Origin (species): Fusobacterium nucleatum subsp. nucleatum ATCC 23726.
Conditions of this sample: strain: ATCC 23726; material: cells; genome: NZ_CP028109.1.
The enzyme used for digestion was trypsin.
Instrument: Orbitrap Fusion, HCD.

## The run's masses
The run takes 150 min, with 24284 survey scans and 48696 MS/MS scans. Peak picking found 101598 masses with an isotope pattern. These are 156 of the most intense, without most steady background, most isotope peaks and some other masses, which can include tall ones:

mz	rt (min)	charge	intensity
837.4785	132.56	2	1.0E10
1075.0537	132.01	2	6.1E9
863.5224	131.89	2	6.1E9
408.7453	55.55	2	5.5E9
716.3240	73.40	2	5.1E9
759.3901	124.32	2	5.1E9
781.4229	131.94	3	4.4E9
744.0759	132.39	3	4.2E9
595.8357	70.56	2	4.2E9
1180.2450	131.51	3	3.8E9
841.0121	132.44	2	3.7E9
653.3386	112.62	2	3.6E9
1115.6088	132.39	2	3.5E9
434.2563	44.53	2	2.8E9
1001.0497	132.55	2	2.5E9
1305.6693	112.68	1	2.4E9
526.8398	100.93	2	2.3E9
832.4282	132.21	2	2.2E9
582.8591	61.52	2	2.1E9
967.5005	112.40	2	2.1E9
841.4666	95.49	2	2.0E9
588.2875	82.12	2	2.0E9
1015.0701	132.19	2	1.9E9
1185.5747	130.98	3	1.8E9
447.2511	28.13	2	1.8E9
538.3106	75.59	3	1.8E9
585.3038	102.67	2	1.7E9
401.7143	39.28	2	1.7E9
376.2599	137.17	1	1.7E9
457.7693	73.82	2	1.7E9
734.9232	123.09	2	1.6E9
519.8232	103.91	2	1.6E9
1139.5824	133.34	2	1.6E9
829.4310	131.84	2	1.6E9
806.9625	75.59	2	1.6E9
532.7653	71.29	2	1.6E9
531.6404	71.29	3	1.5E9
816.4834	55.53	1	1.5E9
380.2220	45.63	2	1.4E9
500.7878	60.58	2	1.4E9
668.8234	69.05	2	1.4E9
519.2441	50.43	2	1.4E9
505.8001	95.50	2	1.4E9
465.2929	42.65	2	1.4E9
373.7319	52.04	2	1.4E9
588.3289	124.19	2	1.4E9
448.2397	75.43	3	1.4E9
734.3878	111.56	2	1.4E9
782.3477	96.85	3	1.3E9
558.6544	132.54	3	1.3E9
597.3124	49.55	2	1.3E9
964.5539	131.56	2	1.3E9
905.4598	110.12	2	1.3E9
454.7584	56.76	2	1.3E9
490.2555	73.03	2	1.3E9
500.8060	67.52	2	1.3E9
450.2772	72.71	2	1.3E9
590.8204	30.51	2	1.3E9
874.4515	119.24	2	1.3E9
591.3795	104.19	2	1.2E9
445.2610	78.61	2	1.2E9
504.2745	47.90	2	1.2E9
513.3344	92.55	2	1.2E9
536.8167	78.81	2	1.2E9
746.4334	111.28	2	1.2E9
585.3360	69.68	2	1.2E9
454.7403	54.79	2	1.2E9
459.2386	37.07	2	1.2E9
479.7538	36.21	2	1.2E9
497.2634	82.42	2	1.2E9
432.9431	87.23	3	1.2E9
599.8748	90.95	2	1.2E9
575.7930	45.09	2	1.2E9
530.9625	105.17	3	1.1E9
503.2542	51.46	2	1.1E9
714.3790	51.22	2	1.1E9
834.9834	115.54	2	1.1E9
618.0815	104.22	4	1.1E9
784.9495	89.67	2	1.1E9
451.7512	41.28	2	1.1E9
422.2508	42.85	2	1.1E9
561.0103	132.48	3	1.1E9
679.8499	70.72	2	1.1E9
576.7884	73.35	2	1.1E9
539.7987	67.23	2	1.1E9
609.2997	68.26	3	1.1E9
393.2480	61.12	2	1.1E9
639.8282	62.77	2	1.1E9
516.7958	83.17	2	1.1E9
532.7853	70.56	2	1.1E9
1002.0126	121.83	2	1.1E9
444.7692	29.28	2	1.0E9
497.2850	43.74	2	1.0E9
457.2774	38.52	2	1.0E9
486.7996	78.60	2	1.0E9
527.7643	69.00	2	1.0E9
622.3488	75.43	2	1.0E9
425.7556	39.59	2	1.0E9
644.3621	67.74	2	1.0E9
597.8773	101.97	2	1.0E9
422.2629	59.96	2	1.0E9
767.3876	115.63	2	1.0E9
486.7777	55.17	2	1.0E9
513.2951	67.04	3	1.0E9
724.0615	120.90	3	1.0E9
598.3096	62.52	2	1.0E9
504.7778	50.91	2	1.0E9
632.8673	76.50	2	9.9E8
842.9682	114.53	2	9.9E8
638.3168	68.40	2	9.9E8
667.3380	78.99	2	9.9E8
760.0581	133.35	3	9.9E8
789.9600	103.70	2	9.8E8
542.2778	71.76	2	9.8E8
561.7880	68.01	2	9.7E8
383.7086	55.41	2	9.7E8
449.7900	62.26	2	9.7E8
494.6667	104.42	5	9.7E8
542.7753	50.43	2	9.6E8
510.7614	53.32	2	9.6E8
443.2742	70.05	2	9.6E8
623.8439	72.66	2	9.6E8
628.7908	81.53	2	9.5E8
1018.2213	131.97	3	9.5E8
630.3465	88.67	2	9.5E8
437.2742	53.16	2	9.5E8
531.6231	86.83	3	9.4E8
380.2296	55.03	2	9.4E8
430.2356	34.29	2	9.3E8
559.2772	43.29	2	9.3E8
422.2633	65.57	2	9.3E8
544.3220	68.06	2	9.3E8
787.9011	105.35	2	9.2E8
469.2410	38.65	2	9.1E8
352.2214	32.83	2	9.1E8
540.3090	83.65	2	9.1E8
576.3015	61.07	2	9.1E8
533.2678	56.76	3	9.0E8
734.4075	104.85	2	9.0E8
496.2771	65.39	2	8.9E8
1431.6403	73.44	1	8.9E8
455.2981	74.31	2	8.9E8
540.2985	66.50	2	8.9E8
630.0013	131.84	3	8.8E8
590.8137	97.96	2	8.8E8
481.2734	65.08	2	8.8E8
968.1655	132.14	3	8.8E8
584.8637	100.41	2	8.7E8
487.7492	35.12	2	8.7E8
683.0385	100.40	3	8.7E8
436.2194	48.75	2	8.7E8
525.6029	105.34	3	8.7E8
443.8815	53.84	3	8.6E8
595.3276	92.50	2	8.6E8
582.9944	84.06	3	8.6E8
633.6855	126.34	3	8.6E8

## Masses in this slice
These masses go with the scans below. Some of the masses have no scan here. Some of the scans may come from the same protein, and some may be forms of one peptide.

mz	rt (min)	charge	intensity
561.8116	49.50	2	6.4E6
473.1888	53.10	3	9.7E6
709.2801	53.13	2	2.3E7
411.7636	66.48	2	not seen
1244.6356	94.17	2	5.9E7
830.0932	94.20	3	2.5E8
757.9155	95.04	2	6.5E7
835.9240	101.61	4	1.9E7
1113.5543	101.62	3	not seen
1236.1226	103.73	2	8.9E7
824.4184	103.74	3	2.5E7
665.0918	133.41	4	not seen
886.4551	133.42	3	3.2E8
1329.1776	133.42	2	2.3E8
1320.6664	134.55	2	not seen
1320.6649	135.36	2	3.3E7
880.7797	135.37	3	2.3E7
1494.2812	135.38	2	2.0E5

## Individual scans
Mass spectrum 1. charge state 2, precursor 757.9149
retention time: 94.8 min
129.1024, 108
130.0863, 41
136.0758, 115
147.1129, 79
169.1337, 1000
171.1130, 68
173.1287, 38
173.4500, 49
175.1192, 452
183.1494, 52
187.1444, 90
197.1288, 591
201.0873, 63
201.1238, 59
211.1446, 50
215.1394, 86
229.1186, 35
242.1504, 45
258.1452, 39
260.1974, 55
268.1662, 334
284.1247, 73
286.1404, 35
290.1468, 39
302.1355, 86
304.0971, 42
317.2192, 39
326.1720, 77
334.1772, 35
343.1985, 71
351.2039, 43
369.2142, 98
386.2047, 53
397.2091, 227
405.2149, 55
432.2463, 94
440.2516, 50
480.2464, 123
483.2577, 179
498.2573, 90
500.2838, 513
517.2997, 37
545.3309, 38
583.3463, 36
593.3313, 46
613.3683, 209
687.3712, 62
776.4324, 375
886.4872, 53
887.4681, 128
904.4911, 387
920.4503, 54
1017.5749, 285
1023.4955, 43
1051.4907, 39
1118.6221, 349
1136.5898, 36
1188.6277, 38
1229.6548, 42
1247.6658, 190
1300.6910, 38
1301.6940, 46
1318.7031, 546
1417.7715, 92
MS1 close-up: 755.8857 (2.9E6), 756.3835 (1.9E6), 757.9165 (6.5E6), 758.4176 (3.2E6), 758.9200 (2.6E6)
Likeliest peptide: PVAETLQYLPLDR
ID confidence: very strong, 99%
Protein: Rubredoxin (bcd, D5RDA0)
Fragment annotation: a2 at 169.1337; b2 at 197.1288; y11 at 1318.7031; y4 at 500.2838; y1 at 175.1192; y7 at 904.4911; y6 at 776.4324; y9 at 1118.6221; b3 at 268.1662; y8 at 1017.5749; b4 at 397.2091; y5 at 613.3683; y10 at 1247.6658; y4-NH3 at 483.2577; y7-NH3 at 887.4681; b5-H2O at 480.2464; imm(Y) at 136.0758; a4 at 369.2142; y12 at 1417.7715; b5 at 498.2573; internal-TL-CO at 187.1444; internal-TL at 215.1394; internal-AET at 302.1355; internal-PLD at 326.1720; internal-AET-H2O at 284.1247; internal-TLQ at 343.1985; internal-VA at 171.1130; internal-AE at 201.0873; internal-LD-CO at 201.1238; internal-LQY at 405.2149; y7-H2O at 886.4872; y3-NH3 at 386.2047; internal-LP-CO at 183.1494; internal-LP at 211.1446; y11-H2O 13C at 1301.6940; b6-H2O at 593.3313; internal-LQ at 242.1504; y10-H2O at 1229.6548; y2 at 290.1468; y11-H2O at 1300.6910; internal-LD at 229.1186

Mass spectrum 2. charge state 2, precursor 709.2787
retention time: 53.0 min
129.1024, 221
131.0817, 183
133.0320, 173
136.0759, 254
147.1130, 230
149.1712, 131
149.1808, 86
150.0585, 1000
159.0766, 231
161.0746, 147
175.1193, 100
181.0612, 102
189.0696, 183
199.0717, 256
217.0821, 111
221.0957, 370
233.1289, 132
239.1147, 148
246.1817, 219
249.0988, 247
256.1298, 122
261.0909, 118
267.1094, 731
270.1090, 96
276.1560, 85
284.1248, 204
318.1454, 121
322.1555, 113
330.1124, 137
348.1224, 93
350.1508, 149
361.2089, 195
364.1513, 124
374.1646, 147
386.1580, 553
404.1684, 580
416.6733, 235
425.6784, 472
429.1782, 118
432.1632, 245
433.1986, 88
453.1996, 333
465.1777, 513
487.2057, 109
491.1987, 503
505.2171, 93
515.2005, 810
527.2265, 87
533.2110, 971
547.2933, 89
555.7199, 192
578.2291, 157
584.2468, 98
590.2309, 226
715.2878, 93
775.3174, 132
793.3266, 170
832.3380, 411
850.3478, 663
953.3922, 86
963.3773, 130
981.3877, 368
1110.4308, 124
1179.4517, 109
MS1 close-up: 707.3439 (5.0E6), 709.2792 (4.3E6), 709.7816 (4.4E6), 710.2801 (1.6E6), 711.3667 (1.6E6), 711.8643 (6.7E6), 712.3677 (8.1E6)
Likeliest peptide: EHHEPYGMESAM
ID confidence: very strong, 99%
Protein: Rubredoxin (bcd, D5RDA0)
Fragment annotation: y1 at 150.0585; b4 at 533.2110; b4-H2O at 515.2005; b2 at 267.1094; b7 at 850.3478; b3 at 404.1684; b3-H2O at 386.1580; b8²⁺ at 491.1987; b7²⁺ at 425.6784; b7-H2O at 832.3380; y2 at 221.0957; b8 at 981.3877; internal-ES-H2O at 199.0717; imm(Y) at 136.0759; b2-H2O at 249.0988; b7-H2O²⁺ at 416.6733; internal-SA at 159.0766; b10-H2O²⁺ at 590.2309; b9²⁺ at 555.7199; internal-GM at 189.0696; internal-SA-CO at 131.0817; b6 at 793.3266; internal-PYGME at 578.2291; a2 at 239.1147; internal-GM-CO at 161.0746; internal-MES-H2O at 330.1124; b6-H2O at 775.3174; b8-H2O at 963.3773; b9 at 1110.4308; internal-PYG at 318.1454; internal-ME at 261.0909; internal-ES at 217.0821; b10-H2O at 1179.4517; internal-MES at 348.1224; a4 at 505.2171; internal-HEPY at 527.2265; a8 at 953.3922

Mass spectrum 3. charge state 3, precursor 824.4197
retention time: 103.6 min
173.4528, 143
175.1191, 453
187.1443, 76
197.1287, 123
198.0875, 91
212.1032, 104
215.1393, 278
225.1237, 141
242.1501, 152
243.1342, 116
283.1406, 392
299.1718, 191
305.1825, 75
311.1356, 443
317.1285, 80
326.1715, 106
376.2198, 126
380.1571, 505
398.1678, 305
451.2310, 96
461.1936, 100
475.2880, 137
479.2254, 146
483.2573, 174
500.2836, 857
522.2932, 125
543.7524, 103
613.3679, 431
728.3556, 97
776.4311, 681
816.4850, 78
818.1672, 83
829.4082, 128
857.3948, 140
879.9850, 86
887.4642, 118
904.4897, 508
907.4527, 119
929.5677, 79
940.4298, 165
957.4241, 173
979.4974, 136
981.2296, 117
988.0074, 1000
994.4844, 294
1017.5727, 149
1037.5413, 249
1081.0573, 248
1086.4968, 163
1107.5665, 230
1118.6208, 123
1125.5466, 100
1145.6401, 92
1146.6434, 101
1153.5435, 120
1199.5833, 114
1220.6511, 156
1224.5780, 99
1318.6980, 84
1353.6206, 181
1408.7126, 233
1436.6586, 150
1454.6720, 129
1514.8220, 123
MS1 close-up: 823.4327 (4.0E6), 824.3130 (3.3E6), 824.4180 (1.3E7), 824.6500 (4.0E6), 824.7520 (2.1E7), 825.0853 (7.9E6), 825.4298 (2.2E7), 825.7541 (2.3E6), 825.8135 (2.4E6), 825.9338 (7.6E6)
Against scan 1, this peptide measures about 956.42 Da heavier. Shared peaks include scan 1's y1, y4, y5, y6, y7, y8, y9 and y11. Shifted by that mass: that scan's b2 to 1153.5435 (b12 here), b3 to 1224.5780 (b13 here), b4 to 1353.6206 (b14 here), b5 to 1454.6720 (b15 here).
Likeliest peptide: (pyro)-QAGASVGC(cam)SRPVAETLQYLPLDR
ID confidence: very strong, 99%
Protein: Rubredoxin (bcd, D5RDA0)
Fragment annotation: y17²⁺ at 988.0074; y4 at 500.2836; y6 at 776.4311; y7 at 904.4897; b5-H2O at 380.1571; y1 at 175.1191; b4 at 311.1356; y5 at 613.3679; a4 at 283.1406; b5 at 398.1678; internal-TL at 215.1393; y18²⁺ at 1037.5413; y19²⁺ at 1081.0573; y20-H2O²⁺ at 1107.5665; b14 at 1353.6206; y4-NH3 at 483.2573; b10 at 957.4241; internal-LQ at 242.1501; b15-H2O at 1436.6586; y8 at 1017.5727; b6-H2O at 479.2254; y17-NH3²⁺ at 979.4974; b15 at 1454.6720; y13 at 1514.8220; y9 at 1118.6208; internal-PV at 197.1287; b12 at 1153.5435; y7-NH3 at 887.4642; internal-PLD at 326.1715; a3 at 212.1032; a12 at 1125.5466; internal-GC(cam)SR at 461.1936; b13 at 1224.5780; y11 at 1318.6980; internal-VGC(cam) at 317.1285; internal-TL-CO at 187.1443

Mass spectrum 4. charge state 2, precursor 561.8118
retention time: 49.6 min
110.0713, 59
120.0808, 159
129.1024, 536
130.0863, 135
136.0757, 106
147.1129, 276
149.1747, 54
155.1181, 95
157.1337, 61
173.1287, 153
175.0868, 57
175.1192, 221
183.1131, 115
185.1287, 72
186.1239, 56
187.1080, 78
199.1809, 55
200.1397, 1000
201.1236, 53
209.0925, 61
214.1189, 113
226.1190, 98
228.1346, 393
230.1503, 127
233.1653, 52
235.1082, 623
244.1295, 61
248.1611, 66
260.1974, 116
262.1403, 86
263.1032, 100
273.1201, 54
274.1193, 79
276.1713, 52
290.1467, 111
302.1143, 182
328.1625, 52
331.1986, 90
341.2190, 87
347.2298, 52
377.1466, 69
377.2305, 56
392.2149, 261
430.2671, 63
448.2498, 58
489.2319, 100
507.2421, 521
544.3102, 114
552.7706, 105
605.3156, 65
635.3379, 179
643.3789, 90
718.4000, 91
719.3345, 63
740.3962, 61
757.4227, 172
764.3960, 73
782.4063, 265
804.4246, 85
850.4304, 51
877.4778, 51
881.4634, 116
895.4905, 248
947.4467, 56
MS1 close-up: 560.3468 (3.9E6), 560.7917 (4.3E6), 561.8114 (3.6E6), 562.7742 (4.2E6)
Likeliest peptide: NIIFKDGSTK
ID confidence: very strong, 99%
Protein: Rubredoxin (bcd, D5RDA0)
Fragment annotation: a2 at 200.1397; y1-H2O at 129.1024; y5 at 507.2421; b2 at 228.1346; y1 at 147.1129; y7 at 782.4063; y4 at 392.2149; y8 at 895.4905; y6 at 635.3379; imm(F) at 120.0808; y1-NH3 at 130.0863; y2-H2O at 230.1503; y5-H2O at 489.2319; b3 at 341.2190; y7-H2O at 764.3960; y2 at 248.1611; internal-KD at 244.1295; y8²⁺ at 448.2498; internal-FK at 276.1713; y8-H2O at 877.4778

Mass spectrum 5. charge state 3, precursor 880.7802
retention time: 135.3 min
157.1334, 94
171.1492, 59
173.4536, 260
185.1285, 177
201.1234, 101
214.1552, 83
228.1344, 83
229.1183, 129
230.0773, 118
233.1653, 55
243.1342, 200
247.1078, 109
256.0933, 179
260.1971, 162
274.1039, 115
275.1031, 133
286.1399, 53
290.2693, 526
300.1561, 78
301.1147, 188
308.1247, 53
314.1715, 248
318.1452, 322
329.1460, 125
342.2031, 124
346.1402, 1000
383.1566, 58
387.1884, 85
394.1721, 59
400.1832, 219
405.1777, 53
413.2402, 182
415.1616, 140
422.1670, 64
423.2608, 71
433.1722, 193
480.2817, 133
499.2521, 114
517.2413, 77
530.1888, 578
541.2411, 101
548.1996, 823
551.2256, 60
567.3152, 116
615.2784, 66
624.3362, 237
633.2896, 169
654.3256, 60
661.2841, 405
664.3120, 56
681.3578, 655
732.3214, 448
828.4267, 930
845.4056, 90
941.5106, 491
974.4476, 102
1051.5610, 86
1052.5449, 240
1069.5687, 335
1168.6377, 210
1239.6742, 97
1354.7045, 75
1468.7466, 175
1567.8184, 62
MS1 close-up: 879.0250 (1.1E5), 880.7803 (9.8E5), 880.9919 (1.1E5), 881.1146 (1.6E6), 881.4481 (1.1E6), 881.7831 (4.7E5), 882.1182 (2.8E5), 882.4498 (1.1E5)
Likeliest peptide: (pyro)-QYASDIALEVVNDAVQIFGGSGYLK
ID confidence: very strong, 99%
Protein: Rubredoxin (bcd, D5RDA0)
Fragment annotation: b3 at 346.1402; y8 at 828.4267; b5 at 548.1996; y7 at 681.3578; b5-H2O at 530.1888; y9 at 941.5106; b7 at 732.3214; b6 at 661.2841; y10 at 1069.5687; a3 at 318.1452; internal-ALE at 314.1715; y10-NH3 at 1052.5449; y6 at 624.3362; internal-VNDA at 400.1832; y11 at 1168.6377; internal-LE at 243.1342; b4 at 433.1722; internal-NDA at 301.1147; internal-DIAL at 413.2402; internal-ASD-H2O at 256.0933; internal-IA at 185.1285; y14 at 1468.7466; a6 at 633.2896; y2 at 260.1971; b4-H2O at 415.1616; y4 at 480.2817; b2 at 275.1031; internal-DI at 229.1183; internal-VND at 329.1460; internal-LEV at 342.2031; internal-ND at 230.0773; y5 at 567.3152; internal-ASD at 274.1039; a2 at 247.1078; b9 at 974.4476; internal-DI-CO at 201.1234; y12 at 1239.6742; internal-IA-CO at 157.1334; b8 at 845.4056; y10-H2O at 1051.5610; internal-ASDI at 387.1884; internal-VQ at 228.1344; internal-DIA at 300.1561; y13 at 1354.7045; y3 at 423.2608; y15 at 1567.8184; a4 at 405.1777; internal-DAV at 286.1399; internal-SGY at 308.1247

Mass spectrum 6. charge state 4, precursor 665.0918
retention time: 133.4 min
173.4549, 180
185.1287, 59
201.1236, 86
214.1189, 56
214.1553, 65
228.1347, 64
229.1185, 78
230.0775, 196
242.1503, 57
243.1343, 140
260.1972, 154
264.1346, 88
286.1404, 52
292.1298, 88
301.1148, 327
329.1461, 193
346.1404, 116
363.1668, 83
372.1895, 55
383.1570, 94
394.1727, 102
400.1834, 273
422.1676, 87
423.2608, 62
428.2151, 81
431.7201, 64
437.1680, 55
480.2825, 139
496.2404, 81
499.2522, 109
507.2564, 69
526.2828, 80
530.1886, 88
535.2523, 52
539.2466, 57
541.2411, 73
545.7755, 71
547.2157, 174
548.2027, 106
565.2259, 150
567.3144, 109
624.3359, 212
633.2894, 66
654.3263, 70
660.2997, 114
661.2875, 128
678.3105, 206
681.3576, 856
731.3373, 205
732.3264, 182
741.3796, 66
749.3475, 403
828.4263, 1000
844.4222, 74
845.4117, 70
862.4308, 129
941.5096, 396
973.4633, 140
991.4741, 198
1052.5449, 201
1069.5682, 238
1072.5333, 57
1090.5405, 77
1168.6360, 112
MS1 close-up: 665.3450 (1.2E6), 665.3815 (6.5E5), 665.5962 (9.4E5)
Compared with scan 5, the neutral mass is about 17.02 Da heavier. The peaks in common include that scan's y4, y5, y6, y7, y8, y9, y10 and y11. Moved by the same mass: scan 5's b2 to 292.1298, b3 to 363.1668, b5 to 565.2259, b6 to 678.3105, b7 to 749.3475.
Likeliest peptide: QYASDIALEVVNDAVQIFGGSGYLK
ID confidence: very strong, 99%
Protein: Rubredoxin (bcd, D5RDA0)
Fragment annotation: y8 at 828.4263; y7 at 681.3576; b7 at 749.3475; y9 at 941.5096; internal-NDA at 301.1148; internal-VNDA at 400.1834; y10 at 1069.5682; y6 at 624.3359; b6 at 678.3105; b7-H2O at 731.3373; y10-NH3 at 1052.5449; b9 at 991.4741; internal-ND at 230.0775; internal-VND at 329.1461; b7-NH3 at 732.3264; b5-H2O at 547.2157; y2 at 260.1972; b5 at 565.2259; b9-H2O at 973.4633; internal-LE at 243.1343; y4 at 480.2825; b8 at 862.4308; b6-NH3 at 661.2875; b3-NH3 at 346.1404; b6-H2O at 660.2997; y11 at 1168.6360; y5 at 567.3144; b5-NH3 at 548.2027; b2 at 292.1298; a2 at 264.1346; internal-DI-CO at 201.1236; b3 at 363.1668; internal-VVND at 428.2151; y10-H2O²⁺ at 526.2828; internal-DI at 229.1185; b10 at 1090.5405; b8-H2O at 844.4222; b8-NH3 at 845.4117; internal-QI-CO at 214.1553; internal-VQ at 228.1347; y3 at 423.2608; internal-IA at 185.1287; b10-H2O at 1072.5333; internal-QI at 242.1503; internal-VN at 214.1189; internal-YASD at 437.1680; internal-DAV at 286.1404

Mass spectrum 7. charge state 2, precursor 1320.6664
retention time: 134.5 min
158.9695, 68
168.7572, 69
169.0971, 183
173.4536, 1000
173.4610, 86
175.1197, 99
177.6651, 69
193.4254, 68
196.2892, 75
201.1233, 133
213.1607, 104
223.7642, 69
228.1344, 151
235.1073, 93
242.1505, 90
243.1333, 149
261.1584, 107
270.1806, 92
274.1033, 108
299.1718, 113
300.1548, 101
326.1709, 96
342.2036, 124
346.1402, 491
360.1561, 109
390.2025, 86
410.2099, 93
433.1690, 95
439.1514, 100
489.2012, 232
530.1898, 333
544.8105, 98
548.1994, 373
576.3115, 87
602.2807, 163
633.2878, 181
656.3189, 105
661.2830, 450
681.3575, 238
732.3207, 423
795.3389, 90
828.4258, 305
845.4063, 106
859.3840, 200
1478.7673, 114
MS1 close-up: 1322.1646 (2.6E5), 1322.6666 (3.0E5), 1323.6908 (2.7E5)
Same neutral mass as scan 5, at another charge. Recurring here: scan 5's b3, b4, b5, b6, b7, b8, y7 and y8.
Likeliest peptide: (pyro)-QYASDIALEVVNDAVQIFGGSGYLK
ID confidence: strong, 90%
Protein: Rubredoxin (bcd, D5RDA0)
Fragment annotation: b3 at 346.1402; b6 at 661.2830; b7 at 732.3207; b5 at 548.1994; b5-H2O at 530.1898; y8 at 828.4258; y7 at 681.3575; a6 at 633.2878; internal-LEV at 342.2036; internal-AVQ at 299.1718; internal-ASD at 274.1033; b8 at 845.4063; internal-DIA at 300.1548; b4 at 433.1690

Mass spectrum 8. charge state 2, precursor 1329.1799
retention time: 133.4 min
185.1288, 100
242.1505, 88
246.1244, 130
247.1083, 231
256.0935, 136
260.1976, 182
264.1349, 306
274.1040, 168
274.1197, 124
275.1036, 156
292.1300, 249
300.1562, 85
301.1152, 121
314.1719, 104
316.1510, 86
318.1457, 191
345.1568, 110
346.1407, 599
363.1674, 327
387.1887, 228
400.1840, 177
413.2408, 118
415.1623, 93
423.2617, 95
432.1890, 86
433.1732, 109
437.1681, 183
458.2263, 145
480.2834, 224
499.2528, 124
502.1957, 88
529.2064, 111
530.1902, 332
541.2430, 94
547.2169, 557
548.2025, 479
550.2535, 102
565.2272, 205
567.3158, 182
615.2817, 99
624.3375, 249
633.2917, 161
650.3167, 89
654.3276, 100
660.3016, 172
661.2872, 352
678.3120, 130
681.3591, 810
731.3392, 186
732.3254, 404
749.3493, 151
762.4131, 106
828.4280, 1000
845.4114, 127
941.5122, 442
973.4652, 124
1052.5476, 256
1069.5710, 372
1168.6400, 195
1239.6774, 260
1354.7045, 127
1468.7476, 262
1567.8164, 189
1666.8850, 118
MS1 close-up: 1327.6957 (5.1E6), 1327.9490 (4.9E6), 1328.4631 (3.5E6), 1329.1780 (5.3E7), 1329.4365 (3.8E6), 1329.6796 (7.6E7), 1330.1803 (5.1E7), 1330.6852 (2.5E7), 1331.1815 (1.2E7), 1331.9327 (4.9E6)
The same neutral mass as scan 6, in a different charge state and at about the same time. The peaks in common include scan 6's y4, y5, y6, y7, y8, y9, y10 and y11.
Likeliest peptide: QYASDIALEVVNDAVQIFGGSGYLK
ID confidence: very strong, 99%
Protein: Rubredoxin (bcd, D5RDA0)
Fragment annotation: y8 at 828.4280; y7 at 681.3591; b3-NH3 at 346.1407; b5-H2O at 547.2169; b5-NH3 at 548.2025; y9 at 941.5122; b7-NH3 at 732.3254; y10 at 1069.5710; b6-NH3 at 661.2872; b3 at 363.1674; a2 at 264.1349; y14 at 1468.7476; y12 at 1239.6774; y10-NH3 at 1052.5476; b2 at 292.1300; y6 at 624.3375; internal-ASDI at 387.1887; y4 at 480.2834; b5 at 565.2272; y11 at 1168.6400; y15 at 1567.8164; b7-H2O at 731.3392; internal-YASD at 437.1681; y2 at 260.1976; y5 at 567.3158; internal-VNDA at 400.1840; b6-H2O at 660.3016; internal-ASD at 274.1040; b2-NH3 at 275.1036; b7 at 749.3493; internal-ASD-H2O at 256.0935; b6 at 678.3120; b8-NH3 at 845.4114; y13 at 1354.7045; b2-H2O at 274.1197; b9-H2O at 973.4652; internal-NDA at 301.1152; internal-DIAL at 413.2408; y16 at 1666.8850; b3-H2O at 345.1568; b4-NH3 at 433.1732; internal-ALE at 314.1719; internal-IA at 185.1288; y3 at 423.2617; a6 at 650.3167; internal-QI at 242.1505; b4-H2O at 432.1890; internal-SDI at 316.1510; internal-DIA at 300.1562

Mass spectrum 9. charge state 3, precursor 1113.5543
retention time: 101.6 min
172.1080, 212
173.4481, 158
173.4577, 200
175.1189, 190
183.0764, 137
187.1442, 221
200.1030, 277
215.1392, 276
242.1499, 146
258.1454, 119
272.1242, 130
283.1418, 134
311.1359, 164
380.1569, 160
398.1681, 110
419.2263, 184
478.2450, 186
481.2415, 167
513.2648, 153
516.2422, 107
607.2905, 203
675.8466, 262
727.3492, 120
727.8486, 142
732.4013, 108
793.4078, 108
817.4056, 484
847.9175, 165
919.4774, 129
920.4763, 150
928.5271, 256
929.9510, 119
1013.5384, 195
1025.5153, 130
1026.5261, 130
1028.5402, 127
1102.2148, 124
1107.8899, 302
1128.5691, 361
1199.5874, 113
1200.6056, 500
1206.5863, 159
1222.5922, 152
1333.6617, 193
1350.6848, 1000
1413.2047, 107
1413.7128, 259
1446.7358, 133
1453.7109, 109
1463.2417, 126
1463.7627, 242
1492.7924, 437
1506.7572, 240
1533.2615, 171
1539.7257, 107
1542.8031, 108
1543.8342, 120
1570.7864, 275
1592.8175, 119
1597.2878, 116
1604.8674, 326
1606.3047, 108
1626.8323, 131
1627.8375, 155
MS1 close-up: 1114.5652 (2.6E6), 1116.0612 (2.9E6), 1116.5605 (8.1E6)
Likeliest peptide: QAGASVGC(cam)SRPVAETLQYLPLDRYVGMSGQK
ID confidence: strong, 90%
Protein: Rubredoxin (bcd, D5RDA0)
Fragment annotation: y12 at 1350.6848; precursor-NH3³⁺ at 1107.8899; b2 at 200.1030; internal-TL at 215.1392; y12²⁺ at 675.8466; y25²⁺ 13C at 1413.7128; y13 at 1463.7627; internal-TL-CO at 187.1442; a2 at 172.1080; y6 at 607.2905; y12-NH3 at 1333.6617; y4 at 419.2263; y28-NH3²⁺ at 1533.2615; b17-H2O²⁺ at 847.9175; b4-NH3 at 311.1359; y14 13C at 1627.8375; y9²⁺ at 513.2648; internal-LQ at 242.1499; b15-NH3²⁺ at 727.8486; b2-NH3 at 183.0764; y13-NH3 at 1446.7358; y14 at 1626.8323; y9 13C at 1026.5261; y9 at 1025.5153; b15-H2O²⁺ at 727.3492; b18-NH3²⁺ at 929.9510; y2-NH3 at 258.1454; y30-NH3²⁺ at 1597.2878; b5-NH3 at 398.1681; y25²⁺ at 1413.2047

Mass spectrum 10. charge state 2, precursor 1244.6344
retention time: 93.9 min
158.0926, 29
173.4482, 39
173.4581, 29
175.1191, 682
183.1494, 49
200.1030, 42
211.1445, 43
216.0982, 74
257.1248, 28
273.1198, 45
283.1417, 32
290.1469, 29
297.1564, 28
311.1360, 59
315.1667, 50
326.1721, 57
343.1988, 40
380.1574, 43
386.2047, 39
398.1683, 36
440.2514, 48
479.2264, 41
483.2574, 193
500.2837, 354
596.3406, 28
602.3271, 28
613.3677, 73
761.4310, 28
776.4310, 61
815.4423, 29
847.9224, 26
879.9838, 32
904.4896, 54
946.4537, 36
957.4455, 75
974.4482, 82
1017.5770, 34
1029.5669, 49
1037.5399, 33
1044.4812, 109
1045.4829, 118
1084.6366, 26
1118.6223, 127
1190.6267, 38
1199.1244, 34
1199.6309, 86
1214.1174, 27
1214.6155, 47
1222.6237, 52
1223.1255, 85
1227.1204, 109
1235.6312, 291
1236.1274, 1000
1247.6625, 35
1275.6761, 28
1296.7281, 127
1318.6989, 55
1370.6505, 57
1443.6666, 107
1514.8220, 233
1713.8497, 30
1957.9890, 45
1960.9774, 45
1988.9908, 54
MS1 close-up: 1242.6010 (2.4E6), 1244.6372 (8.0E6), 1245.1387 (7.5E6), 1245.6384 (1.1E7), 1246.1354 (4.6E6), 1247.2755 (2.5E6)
Relative to scan 3, this peptide measures about 17.02 Da heavier. Shared peaks include scan 3's y5, y6, y7, y8, y9, y11, y13 and y18²⁺. Moved by the same mass: that scan's b10 to 974.4482, b14 to 1370.6505.
Likeliest peptide: QAGASVGC(cam)SRPVAETLQYLPLDR
ID confidence: very strong, 99%
Protein: Rubredoxin (bcd, D5RDA0)
Fragment annotation: precursor-NH3²⁺ at 1236.1274; y1 at 175.1191; y4 at 500.2837; precursor-H2O²⁺ at 1235.6312; y13 at 1514.8220; y4-NH3 at 483.2574; y9 at 1118.6223; b10 at 974.4482; internal-GAS at 216.0982; y5 at 613.3677; y6 at 776.4310; b4-NH3 at 311.1360; internal-PLD at 326.1721; b14 at 1370.6505; y11 at 1318.6989; b19 at 1988.9908; y7 at 904.4896; internal-GASV at 315.1667; internal-LP-CO at 183.1494; y17-NH3 at 1957.9890; y2-NH3 at 273.1198; internal-LP at 211.1445; b2 at 200.1030; internal-TLQ at 343.1988; y3-NH3 at 386.2047; a10 at 946.4537; b5-NH3 at 398.1683; y10 at 1247.6625; y8 at 1017.5770; y18²⁺ at 1037.5399; y1-NH3 at 158.0926; y2 at 290.1469; y5-NH3 at 596.3406; b3 at 257.1248; b17-H2O²⁺ at 847.9224

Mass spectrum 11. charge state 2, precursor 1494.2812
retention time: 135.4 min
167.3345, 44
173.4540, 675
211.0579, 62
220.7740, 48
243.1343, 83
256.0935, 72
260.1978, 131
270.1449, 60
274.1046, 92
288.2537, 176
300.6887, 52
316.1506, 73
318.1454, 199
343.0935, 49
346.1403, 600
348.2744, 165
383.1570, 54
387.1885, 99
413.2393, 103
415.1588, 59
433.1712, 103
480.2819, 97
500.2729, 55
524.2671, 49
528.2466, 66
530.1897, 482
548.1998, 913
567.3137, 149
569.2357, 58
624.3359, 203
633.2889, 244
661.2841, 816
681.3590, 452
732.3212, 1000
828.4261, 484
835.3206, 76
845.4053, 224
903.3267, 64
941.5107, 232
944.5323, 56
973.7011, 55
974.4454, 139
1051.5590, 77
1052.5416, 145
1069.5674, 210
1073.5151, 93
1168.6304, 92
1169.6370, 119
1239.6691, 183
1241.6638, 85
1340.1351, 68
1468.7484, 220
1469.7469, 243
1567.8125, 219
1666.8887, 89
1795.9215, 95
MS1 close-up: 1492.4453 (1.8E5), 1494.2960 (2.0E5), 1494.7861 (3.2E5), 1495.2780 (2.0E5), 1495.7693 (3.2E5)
Relative to scan 8, the neutral mass is about 330.20 Da heavier. The peaks in common include scan 8's y8, y9, y10, y11, y12, y14, y15 and y16.
Likeliest peptide: MAKQYASDIALEVVNDAVQIFGGSGYLK
ID confidence: strong, 90%
Protein: Rubredoxin (bcd, D5RDA0)
Fragment annotation: y8 at 828.4261; y7 at 681.3590; y14 13C at 1469.7469; y9 at 941.5107; y14 at 1468.7484; y15 at 1567.8125; y10 at 1069.5674; y6 at 624.3359; y12 at 1239.6691; y5 at 567.3137; y10-NH3 at 1052.5416; y2 at 260.1978; y11 13C at 1169.6370; internal-DIAL at 413.2393; internal-ASDI at 387.1885; y4 at 480.2819; y17 at 1795.9215; y11 at 1168.6304; internal-ASD at 274.1046; y16 at 1666.8887; y10-H2O at 1051.5590; internal-SDI at 316.1506; internal-ASD-H2O at 256.0935

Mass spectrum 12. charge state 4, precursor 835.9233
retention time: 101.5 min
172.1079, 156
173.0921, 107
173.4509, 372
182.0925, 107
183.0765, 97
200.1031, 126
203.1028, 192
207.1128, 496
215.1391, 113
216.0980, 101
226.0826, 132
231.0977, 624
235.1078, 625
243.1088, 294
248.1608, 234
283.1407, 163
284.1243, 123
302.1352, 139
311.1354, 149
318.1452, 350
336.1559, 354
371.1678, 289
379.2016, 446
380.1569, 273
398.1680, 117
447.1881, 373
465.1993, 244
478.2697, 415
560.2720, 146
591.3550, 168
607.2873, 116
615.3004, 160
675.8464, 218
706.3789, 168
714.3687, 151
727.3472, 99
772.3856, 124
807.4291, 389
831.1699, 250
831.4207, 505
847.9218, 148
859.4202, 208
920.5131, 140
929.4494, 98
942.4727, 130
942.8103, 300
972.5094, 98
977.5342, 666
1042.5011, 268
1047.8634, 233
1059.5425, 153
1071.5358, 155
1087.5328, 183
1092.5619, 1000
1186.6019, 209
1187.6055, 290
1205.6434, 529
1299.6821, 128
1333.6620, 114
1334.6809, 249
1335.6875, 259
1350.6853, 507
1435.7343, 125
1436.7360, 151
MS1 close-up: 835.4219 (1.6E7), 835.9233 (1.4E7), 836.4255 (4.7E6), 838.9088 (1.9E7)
Likeliest peptide: QAGASVGC(cam)SRPVAETLQYLPLDRYVGMSGQK at M+2
ID confidence: weak, 60%
Protein: Rubredoxin (bcd, D5RDA0), if the peptide is right
Fragment annotation: y12 at 1350.6853; precursor-NH3⁴⁺ 13C at 831.4207; y25³⁺ 13C at 942.8103; precursor-NH3⁴⁺ at 831.1699; y12²⁺ at 675.8464; a2 at 172.1079; b4-NH3 at 311.1354; b17-H2O²⁺ at 847.9218; y25³⁺ at 942.4727; b2 at 200.1031; b5-NH3 at 398.1680; y6 at 607.2873; y12-NH3 at 1333.6620; b2-H2O at 182.0925; b15-H2O²⁺ at 727.3472; b18-H2O²⁺ at 929.4494; b2-NH3 at 183.0765

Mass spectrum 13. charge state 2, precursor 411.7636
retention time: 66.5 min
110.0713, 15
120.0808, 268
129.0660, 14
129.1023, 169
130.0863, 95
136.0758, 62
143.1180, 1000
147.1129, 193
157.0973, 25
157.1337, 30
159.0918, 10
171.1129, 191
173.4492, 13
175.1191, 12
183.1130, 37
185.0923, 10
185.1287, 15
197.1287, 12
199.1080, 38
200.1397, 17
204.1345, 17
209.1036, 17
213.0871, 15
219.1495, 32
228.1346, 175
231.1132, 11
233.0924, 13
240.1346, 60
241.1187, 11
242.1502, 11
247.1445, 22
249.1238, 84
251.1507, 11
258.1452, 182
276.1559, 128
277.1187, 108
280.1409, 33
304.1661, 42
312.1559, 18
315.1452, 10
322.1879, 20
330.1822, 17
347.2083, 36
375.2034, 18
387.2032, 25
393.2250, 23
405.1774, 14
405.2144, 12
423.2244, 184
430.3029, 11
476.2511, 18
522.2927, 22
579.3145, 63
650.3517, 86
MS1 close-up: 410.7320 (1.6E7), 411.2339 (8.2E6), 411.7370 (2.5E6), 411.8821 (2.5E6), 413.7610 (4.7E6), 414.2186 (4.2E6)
Likeliest peptide: IAAHLIGK
ID confidence: weak, 50%
Protein: Rubredoxin (bcd, D5RDA0), if the peptide is right
Fragment annotation: y1 at 147.1129; y1-H2O at 129.1023; y1-NH3 at 130.0863; a2 at 157.1337; b4 at 393.2250; y2 at 204.1345; imm(H) at 110.0713; b2 at 185.1287; y4 at 430.3029

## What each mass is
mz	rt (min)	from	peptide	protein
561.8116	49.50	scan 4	NIIFKDGSTK	bcd
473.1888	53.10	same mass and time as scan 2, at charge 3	EHHEPYGMESAM	bcd
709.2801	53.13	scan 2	EHHEPYGMESAM	bcd
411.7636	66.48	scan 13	IAAHLIGK (only a guess)	bcd, if the peptide is right
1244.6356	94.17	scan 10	QAGASVGC(cam)SRPVAETLQYLPLDR	bcd
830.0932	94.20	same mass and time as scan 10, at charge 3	QAGASVGC(cam)SRPVAETLQYLPLDR	bcd
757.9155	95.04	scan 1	PVAETLQYLPLDR	bcd
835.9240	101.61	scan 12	QAGASVGC(cam)SRPVAETLQYLPLDRYVGMSGQK at M+2 (uncertain)	bcd, if the peptide is right
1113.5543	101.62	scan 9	QAGASVGC(cam)SRPVAETLQYLPLDRYVGMSGQK	bcd
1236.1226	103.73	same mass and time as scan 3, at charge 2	(pyro)-QAGASVGC(cam)SRPVAETLQYLPLDR	bcd
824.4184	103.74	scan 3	(pyro)-QAGASVGC(cam)SRPVAETLQYLPLDR	bcd
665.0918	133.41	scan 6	QYASDIALEVVNDAVQIFGGSGYLK	bcd
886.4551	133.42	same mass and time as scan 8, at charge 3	QYASDIALEVVNDAVQIFGGSGYLK	bcd
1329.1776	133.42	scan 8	QYASDIALEVVNDAVQIFGGSGYLK	bcd
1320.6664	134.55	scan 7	(pyro)-QYASDIALEVVNDAVQIFGGSGYLK	bcd
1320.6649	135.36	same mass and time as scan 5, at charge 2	(pyro)-QYASDIALEVVNDAVQIFGGSGYLK	bcd
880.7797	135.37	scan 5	(pyro)-QYASDIALEVVNDAVQIFGGSGYLK	bcd
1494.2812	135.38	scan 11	MAKQYASDIALEVVNDAVQIFGGSGYLK	bcd

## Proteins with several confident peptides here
- Scans 1, 2, 3, 4, 5, 6, 7, 8, 9, 10 and 11: 7 peptides of Rubredoxin (bcd, D5RDA0). These scans cover residues 307-345, 403-412 and 467-497 of its 636 residues. Scans 12 and 13 may belong here too.